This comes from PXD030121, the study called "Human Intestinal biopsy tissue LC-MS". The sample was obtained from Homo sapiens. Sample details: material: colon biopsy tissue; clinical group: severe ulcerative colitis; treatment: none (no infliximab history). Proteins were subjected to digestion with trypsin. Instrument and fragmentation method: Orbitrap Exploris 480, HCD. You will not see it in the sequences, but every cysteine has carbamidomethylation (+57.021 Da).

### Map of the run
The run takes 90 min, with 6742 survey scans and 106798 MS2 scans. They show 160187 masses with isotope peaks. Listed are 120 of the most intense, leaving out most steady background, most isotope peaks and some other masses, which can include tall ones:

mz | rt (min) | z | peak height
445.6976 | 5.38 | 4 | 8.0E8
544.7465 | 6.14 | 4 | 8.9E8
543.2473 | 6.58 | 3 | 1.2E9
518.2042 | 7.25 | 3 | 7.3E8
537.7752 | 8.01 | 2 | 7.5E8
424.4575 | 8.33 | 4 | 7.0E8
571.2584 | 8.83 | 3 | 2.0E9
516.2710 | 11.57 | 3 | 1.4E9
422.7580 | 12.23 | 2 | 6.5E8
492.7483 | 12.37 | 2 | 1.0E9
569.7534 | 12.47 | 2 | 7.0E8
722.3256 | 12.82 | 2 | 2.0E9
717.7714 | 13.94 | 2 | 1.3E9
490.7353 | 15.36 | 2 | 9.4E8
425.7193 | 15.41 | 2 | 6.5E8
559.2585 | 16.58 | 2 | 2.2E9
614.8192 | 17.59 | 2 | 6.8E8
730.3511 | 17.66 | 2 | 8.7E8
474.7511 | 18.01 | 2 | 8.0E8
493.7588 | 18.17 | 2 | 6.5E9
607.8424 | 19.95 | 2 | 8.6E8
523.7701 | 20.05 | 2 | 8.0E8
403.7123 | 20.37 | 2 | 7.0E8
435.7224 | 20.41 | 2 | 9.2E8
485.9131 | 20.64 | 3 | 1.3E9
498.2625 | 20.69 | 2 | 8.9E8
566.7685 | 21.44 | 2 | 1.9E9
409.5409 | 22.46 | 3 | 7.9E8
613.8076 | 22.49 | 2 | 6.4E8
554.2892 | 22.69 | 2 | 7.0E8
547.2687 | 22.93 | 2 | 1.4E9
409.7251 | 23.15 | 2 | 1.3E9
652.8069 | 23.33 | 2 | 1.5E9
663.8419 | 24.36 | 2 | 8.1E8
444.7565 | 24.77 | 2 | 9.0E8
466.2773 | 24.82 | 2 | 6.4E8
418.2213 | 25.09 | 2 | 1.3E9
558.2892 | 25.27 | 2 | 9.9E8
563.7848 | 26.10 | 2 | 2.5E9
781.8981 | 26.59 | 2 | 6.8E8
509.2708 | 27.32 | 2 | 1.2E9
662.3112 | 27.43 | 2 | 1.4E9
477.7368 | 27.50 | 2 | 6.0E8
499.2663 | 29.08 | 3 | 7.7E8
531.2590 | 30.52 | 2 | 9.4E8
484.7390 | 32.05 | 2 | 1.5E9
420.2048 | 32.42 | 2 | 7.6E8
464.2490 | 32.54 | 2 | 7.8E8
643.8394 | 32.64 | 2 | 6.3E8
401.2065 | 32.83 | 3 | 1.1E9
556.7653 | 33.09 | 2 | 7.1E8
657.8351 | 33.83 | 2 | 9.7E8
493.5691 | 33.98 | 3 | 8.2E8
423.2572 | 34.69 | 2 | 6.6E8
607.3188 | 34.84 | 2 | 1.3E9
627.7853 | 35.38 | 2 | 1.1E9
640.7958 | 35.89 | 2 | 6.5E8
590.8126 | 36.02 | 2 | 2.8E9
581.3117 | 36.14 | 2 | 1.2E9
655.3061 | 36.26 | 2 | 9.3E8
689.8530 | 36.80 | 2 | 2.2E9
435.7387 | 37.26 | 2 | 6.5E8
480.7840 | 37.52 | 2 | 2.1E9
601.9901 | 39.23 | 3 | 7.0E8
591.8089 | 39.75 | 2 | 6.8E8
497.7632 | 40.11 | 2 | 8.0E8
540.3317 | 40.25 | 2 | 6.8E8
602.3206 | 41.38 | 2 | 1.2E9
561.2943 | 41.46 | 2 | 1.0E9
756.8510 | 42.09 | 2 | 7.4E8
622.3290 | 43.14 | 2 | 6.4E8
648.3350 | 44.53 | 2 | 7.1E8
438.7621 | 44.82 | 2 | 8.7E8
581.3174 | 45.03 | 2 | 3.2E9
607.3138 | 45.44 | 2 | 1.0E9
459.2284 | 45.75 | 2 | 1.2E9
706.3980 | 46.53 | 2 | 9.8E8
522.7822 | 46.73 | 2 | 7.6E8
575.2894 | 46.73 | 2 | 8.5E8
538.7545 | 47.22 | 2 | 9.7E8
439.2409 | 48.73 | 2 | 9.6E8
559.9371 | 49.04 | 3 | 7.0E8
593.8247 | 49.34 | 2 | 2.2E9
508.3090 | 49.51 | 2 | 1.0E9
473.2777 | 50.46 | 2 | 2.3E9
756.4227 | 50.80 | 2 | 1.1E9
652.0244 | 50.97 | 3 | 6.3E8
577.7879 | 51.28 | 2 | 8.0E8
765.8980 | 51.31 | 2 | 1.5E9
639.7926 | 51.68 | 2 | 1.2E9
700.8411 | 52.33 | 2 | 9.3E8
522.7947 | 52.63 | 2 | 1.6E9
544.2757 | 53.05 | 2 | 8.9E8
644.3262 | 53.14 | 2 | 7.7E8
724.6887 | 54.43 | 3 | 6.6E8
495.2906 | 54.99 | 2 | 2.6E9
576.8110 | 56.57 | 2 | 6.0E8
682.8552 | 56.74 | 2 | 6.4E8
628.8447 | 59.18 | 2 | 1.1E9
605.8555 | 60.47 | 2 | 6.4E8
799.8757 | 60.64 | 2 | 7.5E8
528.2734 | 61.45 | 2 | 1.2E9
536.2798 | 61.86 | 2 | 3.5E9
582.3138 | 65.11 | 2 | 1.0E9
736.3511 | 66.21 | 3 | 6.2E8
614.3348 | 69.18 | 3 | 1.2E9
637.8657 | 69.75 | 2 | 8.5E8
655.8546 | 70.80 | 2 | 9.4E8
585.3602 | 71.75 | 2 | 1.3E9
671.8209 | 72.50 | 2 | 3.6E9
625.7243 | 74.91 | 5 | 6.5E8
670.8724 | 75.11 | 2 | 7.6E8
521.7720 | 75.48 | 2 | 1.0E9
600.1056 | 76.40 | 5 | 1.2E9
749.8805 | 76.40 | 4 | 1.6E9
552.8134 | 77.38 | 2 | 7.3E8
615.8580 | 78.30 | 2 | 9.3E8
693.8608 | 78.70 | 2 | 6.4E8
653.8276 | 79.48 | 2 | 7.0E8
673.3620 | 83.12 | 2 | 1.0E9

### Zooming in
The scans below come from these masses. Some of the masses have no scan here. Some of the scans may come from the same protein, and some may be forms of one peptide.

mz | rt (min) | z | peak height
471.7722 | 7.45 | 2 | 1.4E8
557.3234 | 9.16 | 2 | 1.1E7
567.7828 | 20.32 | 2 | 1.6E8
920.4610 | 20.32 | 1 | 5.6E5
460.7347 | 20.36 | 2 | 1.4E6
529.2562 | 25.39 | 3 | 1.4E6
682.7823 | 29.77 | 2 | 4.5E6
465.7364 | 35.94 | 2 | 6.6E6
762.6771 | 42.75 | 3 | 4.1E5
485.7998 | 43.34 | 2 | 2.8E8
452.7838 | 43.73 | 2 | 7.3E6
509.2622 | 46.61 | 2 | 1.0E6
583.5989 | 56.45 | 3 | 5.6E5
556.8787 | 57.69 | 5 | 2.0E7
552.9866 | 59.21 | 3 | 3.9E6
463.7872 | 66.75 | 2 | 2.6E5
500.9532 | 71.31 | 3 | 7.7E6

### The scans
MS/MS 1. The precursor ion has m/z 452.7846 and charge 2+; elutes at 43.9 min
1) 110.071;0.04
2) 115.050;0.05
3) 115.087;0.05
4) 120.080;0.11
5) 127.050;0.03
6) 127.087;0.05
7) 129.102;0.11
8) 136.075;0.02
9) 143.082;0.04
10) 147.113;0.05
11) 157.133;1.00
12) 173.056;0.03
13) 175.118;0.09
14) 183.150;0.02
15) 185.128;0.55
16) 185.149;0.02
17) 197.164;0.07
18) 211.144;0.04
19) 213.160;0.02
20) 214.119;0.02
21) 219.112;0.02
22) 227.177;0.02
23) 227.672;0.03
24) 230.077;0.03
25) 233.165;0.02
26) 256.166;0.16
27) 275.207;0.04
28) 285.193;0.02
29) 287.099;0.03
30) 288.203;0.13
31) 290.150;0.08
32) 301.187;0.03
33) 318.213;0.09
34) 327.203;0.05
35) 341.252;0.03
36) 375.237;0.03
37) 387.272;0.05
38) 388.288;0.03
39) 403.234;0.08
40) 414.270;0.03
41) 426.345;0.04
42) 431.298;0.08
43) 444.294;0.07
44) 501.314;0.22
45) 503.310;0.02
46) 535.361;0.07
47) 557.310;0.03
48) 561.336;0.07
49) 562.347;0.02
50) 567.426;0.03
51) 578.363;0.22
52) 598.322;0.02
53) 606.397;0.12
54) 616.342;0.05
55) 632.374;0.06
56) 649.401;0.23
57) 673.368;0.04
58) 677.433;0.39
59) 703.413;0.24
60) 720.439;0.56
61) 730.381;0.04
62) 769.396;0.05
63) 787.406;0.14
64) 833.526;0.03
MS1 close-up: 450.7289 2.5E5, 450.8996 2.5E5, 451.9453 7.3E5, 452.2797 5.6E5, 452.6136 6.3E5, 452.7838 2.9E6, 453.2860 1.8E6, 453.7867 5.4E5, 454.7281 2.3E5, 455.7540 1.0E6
Peak annotations: AA-CO internal 115.09 | immonium F 120.08 | y1-H2O 129.10 | AA internal 143.08 | y1 147.11 | a2 157.13 | b2 185.13 | AF internal 219.11 | b3 256.17 | LK[+43.0058] internal 285.19 | AAF internal 290.15 | y2-NH3 301.19 | y2 318.21 | b4 327.20 | LAAF internal 403.23 | y3-NH3 414.27 | y3 431.30 | y4-NH3 561.34 | y4 578.36 | y5-NH3 632.37 | y5 649.40 | y6-NH3 703.41 | y6 720.44 | y7 833.53
Best candidate: ALAAFLK[+43.0058]K
P(correct): 90%
Protein: Small ribosomal subunit protein eS19 (RPS19, P39019)

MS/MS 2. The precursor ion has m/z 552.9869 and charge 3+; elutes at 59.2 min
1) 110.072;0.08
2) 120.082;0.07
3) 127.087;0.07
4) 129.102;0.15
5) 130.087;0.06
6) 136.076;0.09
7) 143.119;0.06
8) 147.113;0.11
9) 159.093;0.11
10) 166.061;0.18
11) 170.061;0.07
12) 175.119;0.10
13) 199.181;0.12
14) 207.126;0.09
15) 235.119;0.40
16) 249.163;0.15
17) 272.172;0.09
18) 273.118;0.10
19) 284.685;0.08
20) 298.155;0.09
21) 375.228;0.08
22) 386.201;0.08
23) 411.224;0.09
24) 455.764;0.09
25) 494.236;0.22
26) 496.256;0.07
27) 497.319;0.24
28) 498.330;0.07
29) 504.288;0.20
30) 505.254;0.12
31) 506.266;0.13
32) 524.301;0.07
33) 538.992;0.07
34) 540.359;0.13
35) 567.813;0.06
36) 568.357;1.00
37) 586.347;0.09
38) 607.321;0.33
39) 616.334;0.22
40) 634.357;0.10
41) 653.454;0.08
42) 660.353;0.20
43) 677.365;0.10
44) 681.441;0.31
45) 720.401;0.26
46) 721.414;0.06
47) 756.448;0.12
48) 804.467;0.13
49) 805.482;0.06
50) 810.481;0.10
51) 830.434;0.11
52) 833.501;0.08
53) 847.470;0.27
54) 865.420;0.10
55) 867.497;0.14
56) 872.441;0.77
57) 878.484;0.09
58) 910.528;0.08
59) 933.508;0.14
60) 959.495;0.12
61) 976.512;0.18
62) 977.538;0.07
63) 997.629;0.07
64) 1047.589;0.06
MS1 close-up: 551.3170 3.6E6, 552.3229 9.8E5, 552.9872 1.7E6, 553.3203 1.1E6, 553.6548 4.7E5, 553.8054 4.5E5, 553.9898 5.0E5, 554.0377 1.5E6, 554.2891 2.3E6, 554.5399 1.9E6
Peak annotations: y1-H2O 129.10 | y1-NH3 130.09 | y1 147.11 | b4++ 249.16 | b5++ 284.69 | b4 497.32 | y4 506.27 | a5 540.36 | b5 568.36 | y5 677.37 | b6 681.44 | b7 810.48 | y7 847.47 | b8 867.50 | y8-NH3 959.50 | y8 976.51
Best candidate: RVLQALEGLK[+43.0058]MVEK
P(correct): 90%
Protein: Small ribosomal subunit protein eS19 (RPS19, P39019)

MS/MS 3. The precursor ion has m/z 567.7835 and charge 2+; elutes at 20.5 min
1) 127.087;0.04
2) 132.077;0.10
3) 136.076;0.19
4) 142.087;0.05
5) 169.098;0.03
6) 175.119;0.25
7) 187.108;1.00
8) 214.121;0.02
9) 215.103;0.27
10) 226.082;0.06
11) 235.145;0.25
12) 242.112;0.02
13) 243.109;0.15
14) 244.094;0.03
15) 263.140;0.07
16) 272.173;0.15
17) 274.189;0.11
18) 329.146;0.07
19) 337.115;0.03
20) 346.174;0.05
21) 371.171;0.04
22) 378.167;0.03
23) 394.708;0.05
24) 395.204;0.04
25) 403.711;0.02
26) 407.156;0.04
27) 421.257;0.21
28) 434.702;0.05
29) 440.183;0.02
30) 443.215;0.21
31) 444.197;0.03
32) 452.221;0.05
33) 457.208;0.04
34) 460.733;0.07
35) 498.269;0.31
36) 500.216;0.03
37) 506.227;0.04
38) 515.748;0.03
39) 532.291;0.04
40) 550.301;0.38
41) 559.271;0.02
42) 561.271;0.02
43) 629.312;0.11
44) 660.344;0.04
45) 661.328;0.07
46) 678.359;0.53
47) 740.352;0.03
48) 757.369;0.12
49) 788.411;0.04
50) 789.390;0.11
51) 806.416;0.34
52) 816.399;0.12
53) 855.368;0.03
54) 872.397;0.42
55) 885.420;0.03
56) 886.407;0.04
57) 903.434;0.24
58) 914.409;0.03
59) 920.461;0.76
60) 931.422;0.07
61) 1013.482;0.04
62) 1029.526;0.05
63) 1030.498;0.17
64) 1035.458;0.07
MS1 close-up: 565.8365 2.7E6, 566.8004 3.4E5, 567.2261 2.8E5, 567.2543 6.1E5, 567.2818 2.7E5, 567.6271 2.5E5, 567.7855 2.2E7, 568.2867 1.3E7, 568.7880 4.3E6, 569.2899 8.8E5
Peak annotations: y1 175.12 | a2 187.11 | VN internal 214.12 | b2 215.10 | NQ internal 243.11 | y2 274.19 | b3 329.15 | NQQ internal 371.17 | y6-H2O++ 394.71 | y6-NH3++ 395.20 | y6++ 403.71 | y3 421.26 | b4-NH3 440.18 | y7-NH3++ 452.22 | b4 457.21 | y7++ 460.73 | y4-H2O 532.29 | y4 550.30 | p-NH3++ 559.27 | y5-H2O 660.34 | y5-NH3 661.33 | y5 678.36 | y6-H2O 788.41 | y6-NH3 789.39 | y6 806.42 | y7-NH3 903.43 | y7 920.46
Best candidate: DVNQQEFVR
P(correct): 99%
Protein: Small ribosomal subunit protein eS19 (RPS19, P39019)

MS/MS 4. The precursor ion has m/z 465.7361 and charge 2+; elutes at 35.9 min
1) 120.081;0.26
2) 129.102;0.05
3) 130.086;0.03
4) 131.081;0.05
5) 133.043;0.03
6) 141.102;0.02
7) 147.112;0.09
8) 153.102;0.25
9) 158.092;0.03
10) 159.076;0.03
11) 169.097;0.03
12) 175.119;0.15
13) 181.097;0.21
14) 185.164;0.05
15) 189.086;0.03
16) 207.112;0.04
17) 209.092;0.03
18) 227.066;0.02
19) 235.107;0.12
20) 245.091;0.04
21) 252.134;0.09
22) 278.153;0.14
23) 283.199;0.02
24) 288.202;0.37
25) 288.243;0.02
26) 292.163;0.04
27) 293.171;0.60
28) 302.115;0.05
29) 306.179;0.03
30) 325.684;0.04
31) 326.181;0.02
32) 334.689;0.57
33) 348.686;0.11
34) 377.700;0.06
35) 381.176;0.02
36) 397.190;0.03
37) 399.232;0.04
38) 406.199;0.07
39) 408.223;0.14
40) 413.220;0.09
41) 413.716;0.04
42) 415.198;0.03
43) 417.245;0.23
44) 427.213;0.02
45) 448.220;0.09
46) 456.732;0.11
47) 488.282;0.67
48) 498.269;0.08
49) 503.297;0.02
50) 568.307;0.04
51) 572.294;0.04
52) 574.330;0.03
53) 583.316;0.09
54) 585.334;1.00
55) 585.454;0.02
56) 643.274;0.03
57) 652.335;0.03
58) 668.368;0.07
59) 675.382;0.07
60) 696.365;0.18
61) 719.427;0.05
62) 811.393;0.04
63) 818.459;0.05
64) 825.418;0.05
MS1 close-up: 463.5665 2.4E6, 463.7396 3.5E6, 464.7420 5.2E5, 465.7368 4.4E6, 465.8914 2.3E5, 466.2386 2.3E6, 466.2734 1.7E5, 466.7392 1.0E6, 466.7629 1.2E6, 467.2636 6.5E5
Peak annotations: immonium F 120.08 | PA-CO internal 141.10 | T[-18.0106]P-CO internal 153.10 | y1-NH3 158.09 | PA internal 169.10 | y1 175.12 | T[-18.0106]P internal 181.10 | a2 235.11 | b2-H2O 245.09 | T[-18.0106]PA internal 252.13 | y2 288.20 | y5++ 293.17 | y6-H2O++ 325.68 | y6++ 334.69 | T[-18.0106]PAE internal 381.18 | y3-H2O 399.23 | y7++ 408.22 | y3 417.25 | p-H2O++ 456.73 | y4 488.28 | y5-NH3 568.31 | y5 585.33 | b6 643.27 | y6 668.37
Best candidate: DFT[-18.0106]PAELR
P(correct): 85%
Competing matches: D[-18.0106]FTPAELR (5%)
Same sequence; the site is what is uncertain.
Protein: Membrane-associated progesterone receptor component 1 (PGRMC1, O00264)

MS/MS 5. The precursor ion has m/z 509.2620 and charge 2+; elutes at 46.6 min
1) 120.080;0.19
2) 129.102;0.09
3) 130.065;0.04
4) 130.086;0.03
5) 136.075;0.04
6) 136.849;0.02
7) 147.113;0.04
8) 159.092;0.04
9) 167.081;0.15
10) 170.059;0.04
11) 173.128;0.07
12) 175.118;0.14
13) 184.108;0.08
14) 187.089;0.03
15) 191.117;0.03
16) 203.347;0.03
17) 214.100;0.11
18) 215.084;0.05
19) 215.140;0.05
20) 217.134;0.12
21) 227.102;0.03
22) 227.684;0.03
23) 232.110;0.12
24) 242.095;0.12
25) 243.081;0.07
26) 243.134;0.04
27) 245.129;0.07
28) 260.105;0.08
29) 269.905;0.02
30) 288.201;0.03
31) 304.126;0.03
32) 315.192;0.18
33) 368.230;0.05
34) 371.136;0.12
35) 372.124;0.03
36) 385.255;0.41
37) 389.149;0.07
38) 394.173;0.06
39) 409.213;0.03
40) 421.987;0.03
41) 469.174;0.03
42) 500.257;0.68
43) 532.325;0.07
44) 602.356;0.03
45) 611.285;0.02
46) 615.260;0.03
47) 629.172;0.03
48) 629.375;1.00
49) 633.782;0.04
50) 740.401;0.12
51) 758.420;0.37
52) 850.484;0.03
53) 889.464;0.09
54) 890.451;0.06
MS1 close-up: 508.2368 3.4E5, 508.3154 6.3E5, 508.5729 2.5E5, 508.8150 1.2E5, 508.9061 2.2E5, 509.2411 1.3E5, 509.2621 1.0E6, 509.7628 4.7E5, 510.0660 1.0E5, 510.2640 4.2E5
Peak annotations: immonium F 120.08 | y1 175.12 | PF-CO internal 217.13 | EP internal 227.10 | a2 232.11 | b2-H2O 242.10 | b2-NH3 243.08 | PF internal 245.13 | b2 260.11 | y2 288.20 | y5++ 315.19 | y3-NH3 368.23 | b3-H2O 371.14 | b3-NH3 372.12 | y3 385.26 | b3 389.15 | b4-NH3 469.17 | p-H2O++ 500.26 | y4 532.33 | b5-H2O 615.26 | y5 629.38 | y6-H2O 740.40 | y6 758.42 | y7 889.46
Best candidate: QMEPFPLR
P(correct): 99%
Protein: Peptide deformylase, mitochondrial (PDF, Q9HBH1)

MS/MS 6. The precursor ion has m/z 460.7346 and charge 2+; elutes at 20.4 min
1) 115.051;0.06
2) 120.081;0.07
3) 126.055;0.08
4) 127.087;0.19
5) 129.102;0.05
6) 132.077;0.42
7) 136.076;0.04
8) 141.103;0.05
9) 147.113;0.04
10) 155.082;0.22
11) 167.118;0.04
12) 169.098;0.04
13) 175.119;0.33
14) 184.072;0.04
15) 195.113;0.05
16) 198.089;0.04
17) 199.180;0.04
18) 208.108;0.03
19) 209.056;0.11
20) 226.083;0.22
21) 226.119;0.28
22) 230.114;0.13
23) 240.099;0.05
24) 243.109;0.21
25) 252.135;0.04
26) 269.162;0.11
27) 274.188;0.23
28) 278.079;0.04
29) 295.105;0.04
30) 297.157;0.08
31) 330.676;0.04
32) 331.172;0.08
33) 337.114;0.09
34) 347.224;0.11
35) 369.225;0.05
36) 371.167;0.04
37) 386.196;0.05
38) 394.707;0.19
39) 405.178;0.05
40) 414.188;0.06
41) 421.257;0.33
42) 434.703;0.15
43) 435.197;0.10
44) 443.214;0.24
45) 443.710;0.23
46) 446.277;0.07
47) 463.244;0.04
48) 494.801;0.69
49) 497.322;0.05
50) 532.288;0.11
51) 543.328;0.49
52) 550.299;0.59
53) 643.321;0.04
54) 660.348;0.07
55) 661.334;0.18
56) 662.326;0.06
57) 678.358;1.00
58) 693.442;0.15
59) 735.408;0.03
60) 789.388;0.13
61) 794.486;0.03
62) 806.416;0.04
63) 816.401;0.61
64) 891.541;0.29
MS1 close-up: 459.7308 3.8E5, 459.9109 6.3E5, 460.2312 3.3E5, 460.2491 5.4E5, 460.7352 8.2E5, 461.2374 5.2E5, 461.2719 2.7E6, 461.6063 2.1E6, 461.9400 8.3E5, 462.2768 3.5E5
Compared with scan 3, this peptide measures about 214.10 Da lighter. The peaks in common include scan 3's y1, y2, y3, y4, y5 and y6. Shifted by that mass: scan 3's b4 to 243.11 (b2 here).
Peak annotations: immonium F 120.08 | y1 175.12 | b2-NH3 226.08 | b2 243.11 | y2 274.19 | y5-H2O++ 330.68 | y5-NH3++ 331.17 | b3 371.17 | y6-H2O++ 394.71 | QEF internal 405.18 | y3 421.26 | y4-H2O 532.29 | y4 550.30 | y5-H2O 660.35 | y5-NH3 661.33 | y5 678.36 | y6-NH3 789.39 | y6 806.42
Best candidate: NQQEFVR
P(correct): 99%
Protein: Small ribosomal subunit protein eS19 (RPS19, P39019)

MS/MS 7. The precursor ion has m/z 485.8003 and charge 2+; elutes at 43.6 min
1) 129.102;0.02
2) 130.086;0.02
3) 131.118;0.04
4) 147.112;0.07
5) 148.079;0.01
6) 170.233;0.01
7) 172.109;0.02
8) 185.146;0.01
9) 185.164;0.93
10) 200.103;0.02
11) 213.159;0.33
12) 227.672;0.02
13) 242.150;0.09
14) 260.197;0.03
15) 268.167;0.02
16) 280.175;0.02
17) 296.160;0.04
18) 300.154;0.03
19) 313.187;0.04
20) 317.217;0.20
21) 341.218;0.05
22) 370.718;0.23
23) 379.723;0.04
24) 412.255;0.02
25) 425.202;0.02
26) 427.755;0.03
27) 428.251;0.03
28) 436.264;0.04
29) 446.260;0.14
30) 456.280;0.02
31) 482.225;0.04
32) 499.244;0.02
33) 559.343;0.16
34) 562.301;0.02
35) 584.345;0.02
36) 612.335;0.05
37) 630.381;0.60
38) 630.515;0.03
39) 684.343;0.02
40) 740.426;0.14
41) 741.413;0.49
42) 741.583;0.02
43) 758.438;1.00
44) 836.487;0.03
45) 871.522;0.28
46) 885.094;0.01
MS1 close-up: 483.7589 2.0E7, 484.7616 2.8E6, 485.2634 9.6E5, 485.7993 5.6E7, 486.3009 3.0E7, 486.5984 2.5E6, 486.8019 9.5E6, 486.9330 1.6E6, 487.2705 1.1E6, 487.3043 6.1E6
Peak annotations: y1-H2O 129.10 | y1-NH3 130.09 | y1 147.11 | QA-CO internal 172.11 | a2 185.16 | QA internal 200.10 | b2 213.16 | LQ internal 242.15 | y2 260.20 | y5++ 280.18 | LEG internal 300.15 | LQA internal 313.19 | y3 317.22 | b3 341.22 | y7-H2O++ 370.72 | y7++ 379.72 | b4 412.26 | y8-NH3++ 427.76 | y4-H2O 428.25 | y8++ 436.26 | y4 446.26 | y5 559.34 | y6 630.38 | y7-H2O 740.43 | y7-NH3 741.41 | y7 758.44 | y8 871.52
Best candidate: VLQALEGLK
P(correct): 99%
Protein: Small ribosomal subunit protein eS19 (RPS19, P39019)

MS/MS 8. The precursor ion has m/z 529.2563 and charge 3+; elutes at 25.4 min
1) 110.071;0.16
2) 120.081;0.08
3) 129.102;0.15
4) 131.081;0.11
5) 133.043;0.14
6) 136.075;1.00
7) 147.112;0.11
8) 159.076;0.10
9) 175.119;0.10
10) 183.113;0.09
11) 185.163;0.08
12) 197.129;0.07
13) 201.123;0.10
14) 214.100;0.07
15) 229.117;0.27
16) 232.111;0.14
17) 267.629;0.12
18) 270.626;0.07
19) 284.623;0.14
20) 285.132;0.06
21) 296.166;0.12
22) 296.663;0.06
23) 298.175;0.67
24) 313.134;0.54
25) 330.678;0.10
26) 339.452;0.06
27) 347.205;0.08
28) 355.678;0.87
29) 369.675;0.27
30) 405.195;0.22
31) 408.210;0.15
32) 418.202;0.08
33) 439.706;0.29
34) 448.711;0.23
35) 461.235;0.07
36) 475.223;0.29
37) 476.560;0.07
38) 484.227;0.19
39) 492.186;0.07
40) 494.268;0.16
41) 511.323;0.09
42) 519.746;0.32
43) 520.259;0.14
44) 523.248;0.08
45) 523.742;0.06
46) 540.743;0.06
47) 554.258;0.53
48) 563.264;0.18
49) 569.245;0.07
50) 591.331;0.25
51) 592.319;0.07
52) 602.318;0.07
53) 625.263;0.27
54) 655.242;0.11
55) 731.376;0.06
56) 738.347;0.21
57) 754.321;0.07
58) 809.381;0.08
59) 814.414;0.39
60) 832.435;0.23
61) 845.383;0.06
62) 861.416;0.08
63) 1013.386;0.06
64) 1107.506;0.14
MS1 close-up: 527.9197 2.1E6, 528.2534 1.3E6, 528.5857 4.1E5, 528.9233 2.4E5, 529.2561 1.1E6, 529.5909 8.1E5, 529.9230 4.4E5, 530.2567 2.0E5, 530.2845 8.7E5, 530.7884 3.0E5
Peak annotations: immonium H 110.07 | AS-CO internal 131.08 | immonium C(cam) 133.04 | immonium Y 136.08 | AS internal 159.08 | y2-H2O 183.11 | y2 201.12 | b4++ 284.62 | y3 298.18 | b5++ 313.13 | b6++ 369.68 | b7++ 405.20 | b3 408.21 | b8-H2O++ 439.71 | b8++ 448.71 | y4 461.24 | b9-H2O++ 475.22 | b9++ 484.23 | b10++ 519.75 | p-H2O+++ 523.25 | b11-H2O++ 554.26 | b11++ 563.26 | b5 625.26 | b6 738.35 | b7 809.38 | b11-H2O 1107.51
Best candidate: RNHCGIASAASYPT[-18.0106]V
P(correct): 85%
Competing matches: other (15%)
Protein: Procathepsin L (CTSL, P07711)

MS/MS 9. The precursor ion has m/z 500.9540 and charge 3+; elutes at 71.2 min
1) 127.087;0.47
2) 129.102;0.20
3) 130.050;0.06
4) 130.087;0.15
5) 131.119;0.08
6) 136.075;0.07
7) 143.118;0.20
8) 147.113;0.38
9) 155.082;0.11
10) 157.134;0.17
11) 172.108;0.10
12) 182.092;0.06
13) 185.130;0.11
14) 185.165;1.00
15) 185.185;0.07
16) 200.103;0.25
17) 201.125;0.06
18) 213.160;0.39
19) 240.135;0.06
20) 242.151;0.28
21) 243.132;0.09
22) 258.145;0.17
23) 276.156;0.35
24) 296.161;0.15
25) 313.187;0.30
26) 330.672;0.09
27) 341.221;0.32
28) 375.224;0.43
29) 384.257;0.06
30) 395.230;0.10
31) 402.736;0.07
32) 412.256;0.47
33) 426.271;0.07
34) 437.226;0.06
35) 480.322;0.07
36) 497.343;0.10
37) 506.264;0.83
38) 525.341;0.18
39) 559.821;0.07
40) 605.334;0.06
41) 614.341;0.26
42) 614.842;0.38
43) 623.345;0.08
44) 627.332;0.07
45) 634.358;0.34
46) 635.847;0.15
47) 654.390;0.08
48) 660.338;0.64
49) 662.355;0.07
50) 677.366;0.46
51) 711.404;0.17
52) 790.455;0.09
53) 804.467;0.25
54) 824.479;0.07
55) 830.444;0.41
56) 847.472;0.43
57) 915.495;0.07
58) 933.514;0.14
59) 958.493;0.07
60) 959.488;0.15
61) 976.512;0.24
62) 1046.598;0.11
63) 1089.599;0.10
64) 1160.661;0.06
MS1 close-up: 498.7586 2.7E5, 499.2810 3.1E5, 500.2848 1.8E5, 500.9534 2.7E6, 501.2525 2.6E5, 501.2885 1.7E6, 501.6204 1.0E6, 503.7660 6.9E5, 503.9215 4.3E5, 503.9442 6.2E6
Relative to scan 2, this peptide measures about 156.10 Da lighter. Shared peaks include that scan's y1, y4, y5, y7 and y8. Moved by the same mass: scan 2's b4 to 341.22 (b3 here), b5 to 412.26 (b4 here), b6 to 525.34 (b5 here), b8 to 711.40 (b7 here).
Peak annotations: y1-H2O 129.10 | y1-NH3 130.09 | y1 147.11 | AL-CO internal 157.13 | QA-CO internal 172.11 | AL internal 185.13 | a2 185.17 | QA internal 200.10 | b2 213.16 | LQ internal 242.15 | LE internal 243.13 | y2-H2O 258.15 | y2 276.16 | LQA internal 313.19 | y5-NH3++ 330.67 | b3 341.22 | y3 375.22 | b4-NH3 395.23 | b4 412.26 | LQAL internal 426.27 | a5 497.34 | y4 506.26 | b5 525.34 | y11-H2O++ 635.85 | y5-NH3 660.34 | y5 677.37 | b7 711.40 | y6 790.46 | y7-NH3 830.44 | y7 847.47 | y8-NH3 959.49 | y8 976.51 | y9 1089.60
Best candidate: VLQALEGLK[+43.0058]MVEK
P(correct): 90%
Protein: Small ribosomal subunit protein eS19 (RPS19, P39019)

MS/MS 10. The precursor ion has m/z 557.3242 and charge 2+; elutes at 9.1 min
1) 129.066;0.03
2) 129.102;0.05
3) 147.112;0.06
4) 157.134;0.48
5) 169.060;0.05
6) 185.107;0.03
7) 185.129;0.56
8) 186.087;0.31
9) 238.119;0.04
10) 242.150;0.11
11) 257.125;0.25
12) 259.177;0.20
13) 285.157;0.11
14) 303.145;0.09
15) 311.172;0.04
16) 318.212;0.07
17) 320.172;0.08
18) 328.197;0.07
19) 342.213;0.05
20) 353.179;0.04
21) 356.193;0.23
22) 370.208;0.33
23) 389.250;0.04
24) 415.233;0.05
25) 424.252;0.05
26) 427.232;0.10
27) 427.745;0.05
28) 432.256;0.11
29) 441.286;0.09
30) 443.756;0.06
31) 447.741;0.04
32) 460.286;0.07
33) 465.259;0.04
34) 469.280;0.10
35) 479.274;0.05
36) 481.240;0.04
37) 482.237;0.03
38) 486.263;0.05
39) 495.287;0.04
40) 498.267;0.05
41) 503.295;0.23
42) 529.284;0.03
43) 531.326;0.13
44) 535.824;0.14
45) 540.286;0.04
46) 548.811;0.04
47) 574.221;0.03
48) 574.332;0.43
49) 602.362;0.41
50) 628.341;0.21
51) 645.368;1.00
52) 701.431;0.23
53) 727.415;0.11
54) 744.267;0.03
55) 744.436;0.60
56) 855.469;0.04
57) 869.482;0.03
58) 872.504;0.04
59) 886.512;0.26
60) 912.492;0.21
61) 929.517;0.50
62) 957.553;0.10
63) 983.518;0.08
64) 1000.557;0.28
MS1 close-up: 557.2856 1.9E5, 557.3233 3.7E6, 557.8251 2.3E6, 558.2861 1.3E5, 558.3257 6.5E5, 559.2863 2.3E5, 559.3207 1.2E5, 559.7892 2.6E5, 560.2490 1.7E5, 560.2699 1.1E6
Peak annotations: AG internal 129.07 | y1-H2O 129.10 | y1 147.11 | a2 157.13 | b2 185.13 | GQ internal 186.09 | b3 242.15 | AGQ internal 257.13 | GQV internal 285.16 | y2 318.21 | a4 342.21 | b4-NH3 353.18 | AGQV internal 356.19 | b4 370.21 | y3-NH3 415.23 | y3 432.26 | a5 441.29 | y9++ 465.26 | b5 469.28 | y4-NH3 486.26 | y4 503.30 | p-NH3++ 548.81 | y5 574.33 | y6-NH3 628.34 | y6 645.37 | y7-NH3 727.42 | y7 744.44 | y8-NH3 855.47 | y8 872.50 | y9-NH3 912.49 | y9 929.52 | y10 1000.56
Best candidate: IAGQVAAANK[+43.0058]K
P(correct): 90%
Protein: Small ribosomal subunit protein eS19 (RPS19, P39019)

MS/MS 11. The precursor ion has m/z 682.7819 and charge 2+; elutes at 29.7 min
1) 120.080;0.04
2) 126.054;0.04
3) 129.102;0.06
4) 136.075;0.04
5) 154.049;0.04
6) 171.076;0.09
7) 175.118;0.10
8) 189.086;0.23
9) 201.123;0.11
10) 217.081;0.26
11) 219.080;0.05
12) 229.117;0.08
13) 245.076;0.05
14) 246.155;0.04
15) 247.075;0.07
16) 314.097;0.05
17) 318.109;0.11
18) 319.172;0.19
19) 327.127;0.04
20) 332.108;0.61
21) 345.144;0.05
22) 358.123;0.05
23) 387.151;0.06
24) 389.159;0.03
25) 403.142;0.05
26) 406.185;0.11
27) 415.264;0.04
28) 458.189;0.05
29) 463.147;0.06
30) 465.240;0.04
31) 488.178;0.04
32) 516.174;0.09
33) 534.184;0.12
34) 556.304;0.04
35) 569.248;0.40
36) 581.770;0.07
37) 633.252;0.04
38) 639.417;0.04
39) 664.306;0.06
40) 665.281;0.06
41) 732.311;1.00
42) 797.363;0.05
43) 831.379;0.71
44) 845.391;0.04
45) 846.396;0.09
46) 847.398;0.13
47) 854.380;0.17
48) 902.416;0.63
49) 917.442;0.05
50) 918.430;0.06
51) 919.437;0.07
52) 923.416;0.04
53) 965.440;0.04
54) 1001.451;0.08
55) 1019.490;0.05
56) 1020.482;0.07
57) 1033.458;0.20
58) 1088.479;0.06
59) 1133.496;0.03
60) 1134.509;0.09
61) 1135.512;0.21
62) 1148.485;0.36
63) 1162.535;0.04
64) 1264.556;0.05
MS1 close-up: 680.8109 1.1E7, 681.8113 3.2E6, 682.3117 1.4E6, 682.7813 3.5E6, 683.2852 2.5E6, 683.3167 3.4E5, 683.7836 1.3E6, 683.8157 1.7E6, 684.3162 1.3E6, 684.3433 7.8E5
Peak annotations: immonium Y 136.08 | y1 175.12 | ED-CO internal 217.08 | M[+15.9949]A internal 219.08 | ED internal 245.08 | y2 246.16 | y3-NH3 389.16 | y3 406.19 | b4 463.15 | b5-H2O 516.17 | b5 534.18 | y4 569.25 | b6 633.25 | y5 732.31 | y6 831.38 | y7 902.42
Best candidate: AEDM[+15.9949]AVYYCAR
P(correct): 99%
Protein: Immunoglobulin heavy variable 3-64 (IGHV3-64, A0A075B6Q5)

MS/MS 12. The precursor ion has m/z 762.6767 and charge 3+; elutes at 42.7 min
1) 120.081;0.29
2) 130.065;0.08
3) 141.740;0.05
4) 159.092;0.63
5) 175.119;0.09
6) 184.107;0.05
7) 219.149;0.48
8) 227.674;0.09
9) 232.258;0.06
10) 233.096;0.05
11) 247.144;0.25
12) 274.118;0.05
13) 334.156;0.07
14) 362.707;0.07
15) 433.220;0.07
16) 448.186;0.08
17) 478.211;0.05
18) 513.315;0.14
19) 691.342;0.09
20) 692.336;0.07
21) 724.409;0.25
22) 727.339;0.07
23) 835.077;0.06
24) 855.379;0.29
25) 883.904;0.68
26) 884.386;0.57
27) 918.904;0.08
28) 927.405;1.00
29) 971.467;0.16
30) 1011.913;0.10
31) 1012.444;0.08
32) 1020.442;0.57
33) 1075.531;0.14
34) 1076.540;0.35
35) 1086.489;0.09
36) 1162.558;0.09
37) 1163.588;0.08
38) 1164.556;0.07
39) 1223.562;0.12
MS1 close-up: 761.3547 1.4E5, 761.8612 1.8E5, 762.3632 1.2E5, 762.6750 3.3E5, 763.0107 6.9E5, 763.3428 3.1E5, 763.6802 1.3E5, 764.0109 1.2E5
Peak annotations: immonium F 120.08 | immonium W 159.09 | y1 175.12 | a2 219.15 | b2 247.14 | WS internal 274.12 | FW internal 334.16 | y6++ 362.71 | b3 433.22 | FWSG internal 478.21 | y4 513.32 | y6 724.41 | y15++ 855.38 | y17-NH3++ 918.90 | y17++ 927.41 | y8 971.47 | y18-NH3++ 1011.91 | y18++ 1020.44 | y9 1086.49 | y10 1223.56
Best candidate: VFWSGPCASAHDSCPNPIQR
P(correct): 99%
Protein: Interferon regulatory factor 5 (IRF5, Q13568)

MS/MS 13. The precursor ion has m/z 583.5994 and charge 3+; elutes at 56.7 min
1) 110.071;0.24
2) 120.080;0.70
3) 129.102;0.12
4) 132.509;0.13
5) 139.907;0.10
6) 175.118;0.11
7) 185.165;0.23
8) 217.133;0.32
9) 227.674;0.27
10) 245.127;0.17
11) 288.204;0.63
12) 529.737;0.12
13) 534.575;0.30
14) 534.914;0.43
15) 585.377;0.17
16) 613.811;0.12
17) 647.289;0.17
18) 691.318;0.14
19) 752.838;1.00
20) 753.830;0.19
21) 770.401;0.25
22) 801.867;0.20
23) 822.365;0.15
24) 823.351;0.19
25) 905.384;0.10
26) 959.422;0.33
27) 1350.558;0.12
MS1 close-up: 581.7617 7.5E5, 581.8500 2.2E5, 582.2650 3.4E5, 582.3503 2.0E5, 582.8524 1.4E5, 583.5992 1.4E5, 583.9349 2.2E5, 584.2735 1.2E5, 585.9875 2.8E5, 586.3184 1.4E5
Peak annotations: immonium H 110.07 | immonium F 120.08 | y1 175.12 | a2 217.13 | b2 245.13 | y2 288.20 | b9++ 529.74 | y13+++ 534.58 | y13+++ iso1 534.91 | b6 691.32 | y12++ 752.84 | y6 822.37 | y7 959.42
Best candidate: FPPDSFVHMCQDLR
P(correct): 99%
Protein: Vacuolar protein sorting-associated protein 16 homolog (VPS16, Q9H269)

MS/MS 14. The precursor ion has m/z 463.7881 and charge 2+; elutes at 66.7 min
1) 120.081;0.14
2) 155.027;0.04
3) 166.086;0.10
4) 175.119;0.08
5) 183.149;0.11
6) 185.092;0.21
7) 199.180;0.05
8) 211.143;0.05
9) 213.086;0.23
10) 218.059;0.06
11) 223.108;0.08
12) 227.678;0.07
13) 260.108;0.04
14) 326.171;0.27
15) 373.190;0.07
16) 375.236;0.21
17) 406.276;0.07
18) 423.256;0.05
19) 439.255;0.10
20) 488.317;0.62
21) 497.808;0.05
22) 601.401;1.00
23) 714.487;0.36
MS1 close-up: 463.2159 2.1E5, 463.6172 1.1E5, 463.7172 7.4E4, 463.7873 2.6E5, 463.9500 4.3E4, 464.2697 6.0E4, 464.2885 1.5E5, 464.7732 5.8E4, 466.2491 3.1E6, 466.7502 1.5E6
Peak annotations: y1 175.12 | PL-CO internal 183.15 | a2 185.09 | PL internal 211.14 | b2 213.09 | b3 326.17 | y3 375.24 | y7++ 406.28 | b4 439.26 | y4 488.32 | y5 601.40 | y6 714.49
Best candidate: DPLILLSR
P(correct): 99%
Protein: Protein O-glucosyltransferase 1 (POGLUT1, Q8NBL1)

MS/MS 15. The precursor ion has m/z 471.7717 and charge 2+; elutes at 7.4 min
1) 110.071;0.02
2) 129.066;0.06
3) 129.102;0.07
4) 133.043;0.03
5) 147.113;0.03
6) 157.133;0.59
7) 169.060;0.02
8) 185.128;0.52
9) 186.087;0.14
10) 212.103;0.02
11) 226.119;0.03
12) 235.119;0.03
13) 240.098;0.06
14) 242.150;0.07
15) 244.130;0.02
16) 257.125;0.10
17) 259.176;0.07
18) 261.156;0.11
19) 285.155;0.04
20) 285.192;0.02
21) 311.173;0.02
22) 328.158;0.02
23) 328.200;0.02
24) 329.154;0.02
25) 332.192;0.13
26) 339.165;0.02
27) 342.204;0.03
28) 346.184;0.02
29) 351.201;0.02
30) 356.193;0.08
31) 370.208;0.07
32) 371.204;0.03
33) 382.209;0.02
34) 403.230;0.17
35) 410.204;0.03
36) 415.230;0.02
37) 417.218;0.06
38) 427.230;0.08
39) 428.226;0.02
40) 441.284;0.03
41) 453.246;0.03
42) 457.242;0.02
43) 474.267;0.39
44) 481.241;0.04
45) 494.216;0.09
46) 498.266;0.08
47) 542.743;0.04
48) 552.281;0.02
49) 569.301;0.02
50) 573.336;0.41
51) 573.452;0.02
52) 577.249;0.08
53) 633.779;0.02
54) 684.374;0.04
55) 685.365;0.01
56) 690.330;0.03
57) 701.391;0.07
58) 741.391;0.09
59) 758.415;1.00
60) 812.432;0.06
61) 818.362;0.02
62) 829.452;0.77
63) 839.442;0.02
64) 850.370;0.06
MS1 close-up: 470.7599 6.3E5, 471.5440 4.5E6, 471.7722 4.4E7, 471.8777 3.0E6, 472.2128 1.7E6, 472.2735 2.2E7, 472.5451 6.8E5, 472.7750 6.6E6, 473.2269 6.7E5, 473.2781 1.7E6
Compared with scan 10, the neutral mass is about 171.11 Da lighter. Recurring here: scan 10's b2, b3, b4 and y1. Moved by the same mass: scan 10's y3 to 261.16 (y2 here), y4 to 332.19 (y3 here), y5 to 403.23 (y4 here), y6 to 474.27 (y5 here), y7 to 573.34 (y6 here).
Peak annotations: AG internal 129.07 | y1-H2O 129.10 | y1 147.11 | a2 157.13 | b2 185.13 | GQ internal 186.09 | b3 242.15 | y2-NH3 244.13 | AGQ internal 257.13 | y2 261.16 | GQV internal 285.16 | y3 332.19 | y7++ 351.20 | AGQV internal 356.19 | b4 370.21 | y4 403.23 | y9++ 415.23 | y5-NH3 457.24 | y5 474.27 | y6 573.34 | y7-NH3 684.37 | y7 701.39 | y8-NH3 741.39 | y8 758.42 | y9-NH3 812.43 | y9 829.45
Best candidate: IAGQVAAANK
P(correct): 99%
Protein: Small ribosomal subunit protein eS19 (RPS19, P39019)
Another precursor seems to contribute: EQAPHCICANGR, charge 3, m/z 471.54; its peaks: y3 346.18 | y4 417.22 | y5 577.25 | y7 850.37

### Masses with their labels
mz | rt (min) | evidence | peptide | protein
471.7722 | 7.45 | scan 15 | IAGQVAAANK | RPS19
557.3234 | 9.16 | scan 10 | IAGQVAAANK[+43.0058]K | RPS19
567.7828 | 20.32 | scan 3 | DVNQQEFVR | RPS19
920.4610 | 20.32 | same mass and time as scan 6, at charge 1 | NQQEFVR | RPS19
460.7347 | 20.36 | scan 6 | NQQEFVR | RPS19
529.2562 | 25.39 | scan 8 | RNHCGIASAASYPT[-18.0106]V | CTSL
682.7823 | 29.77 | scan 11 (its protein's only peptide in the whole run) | AEDM[+15.9949]AVYYCAR | IGHV3-64 (rests on one peptide)
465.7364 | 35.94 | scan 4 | DFT[-18.0106]PAELR (site uncertain) | PGRMC1
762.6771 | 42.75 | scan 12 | VFWSGPCASAHDSCPNPIQR | IRF5
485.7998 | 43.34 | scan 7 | VLQALEGLK | RPS19
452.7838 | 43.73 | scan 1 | ALAAFLK[+43.0058]K | RPS19
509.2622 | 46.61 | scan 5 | QMEPFPLR | PDF
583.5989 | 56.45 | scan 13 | FPPDSFVHMCQDLR | VPS16
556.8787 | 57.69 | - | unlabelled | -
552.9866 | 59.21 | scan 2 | RVLQALEGLK[+43.0058]MVEK | RPS19
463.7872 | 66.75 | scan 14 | DPLILLSR | POGLUT1
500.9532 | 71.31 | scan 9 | VLQALEGLK[+43.0058]MVEK | RPS19

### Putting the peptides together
- Scans 1, 2, 3, 6, 7, 9, 10 and 15: 8 peptides of Small ribosomal subunit protein eS19 (RPS19, P39019). These scans cover residues 8-24, 102-115 and 134-144 of its 145 residues.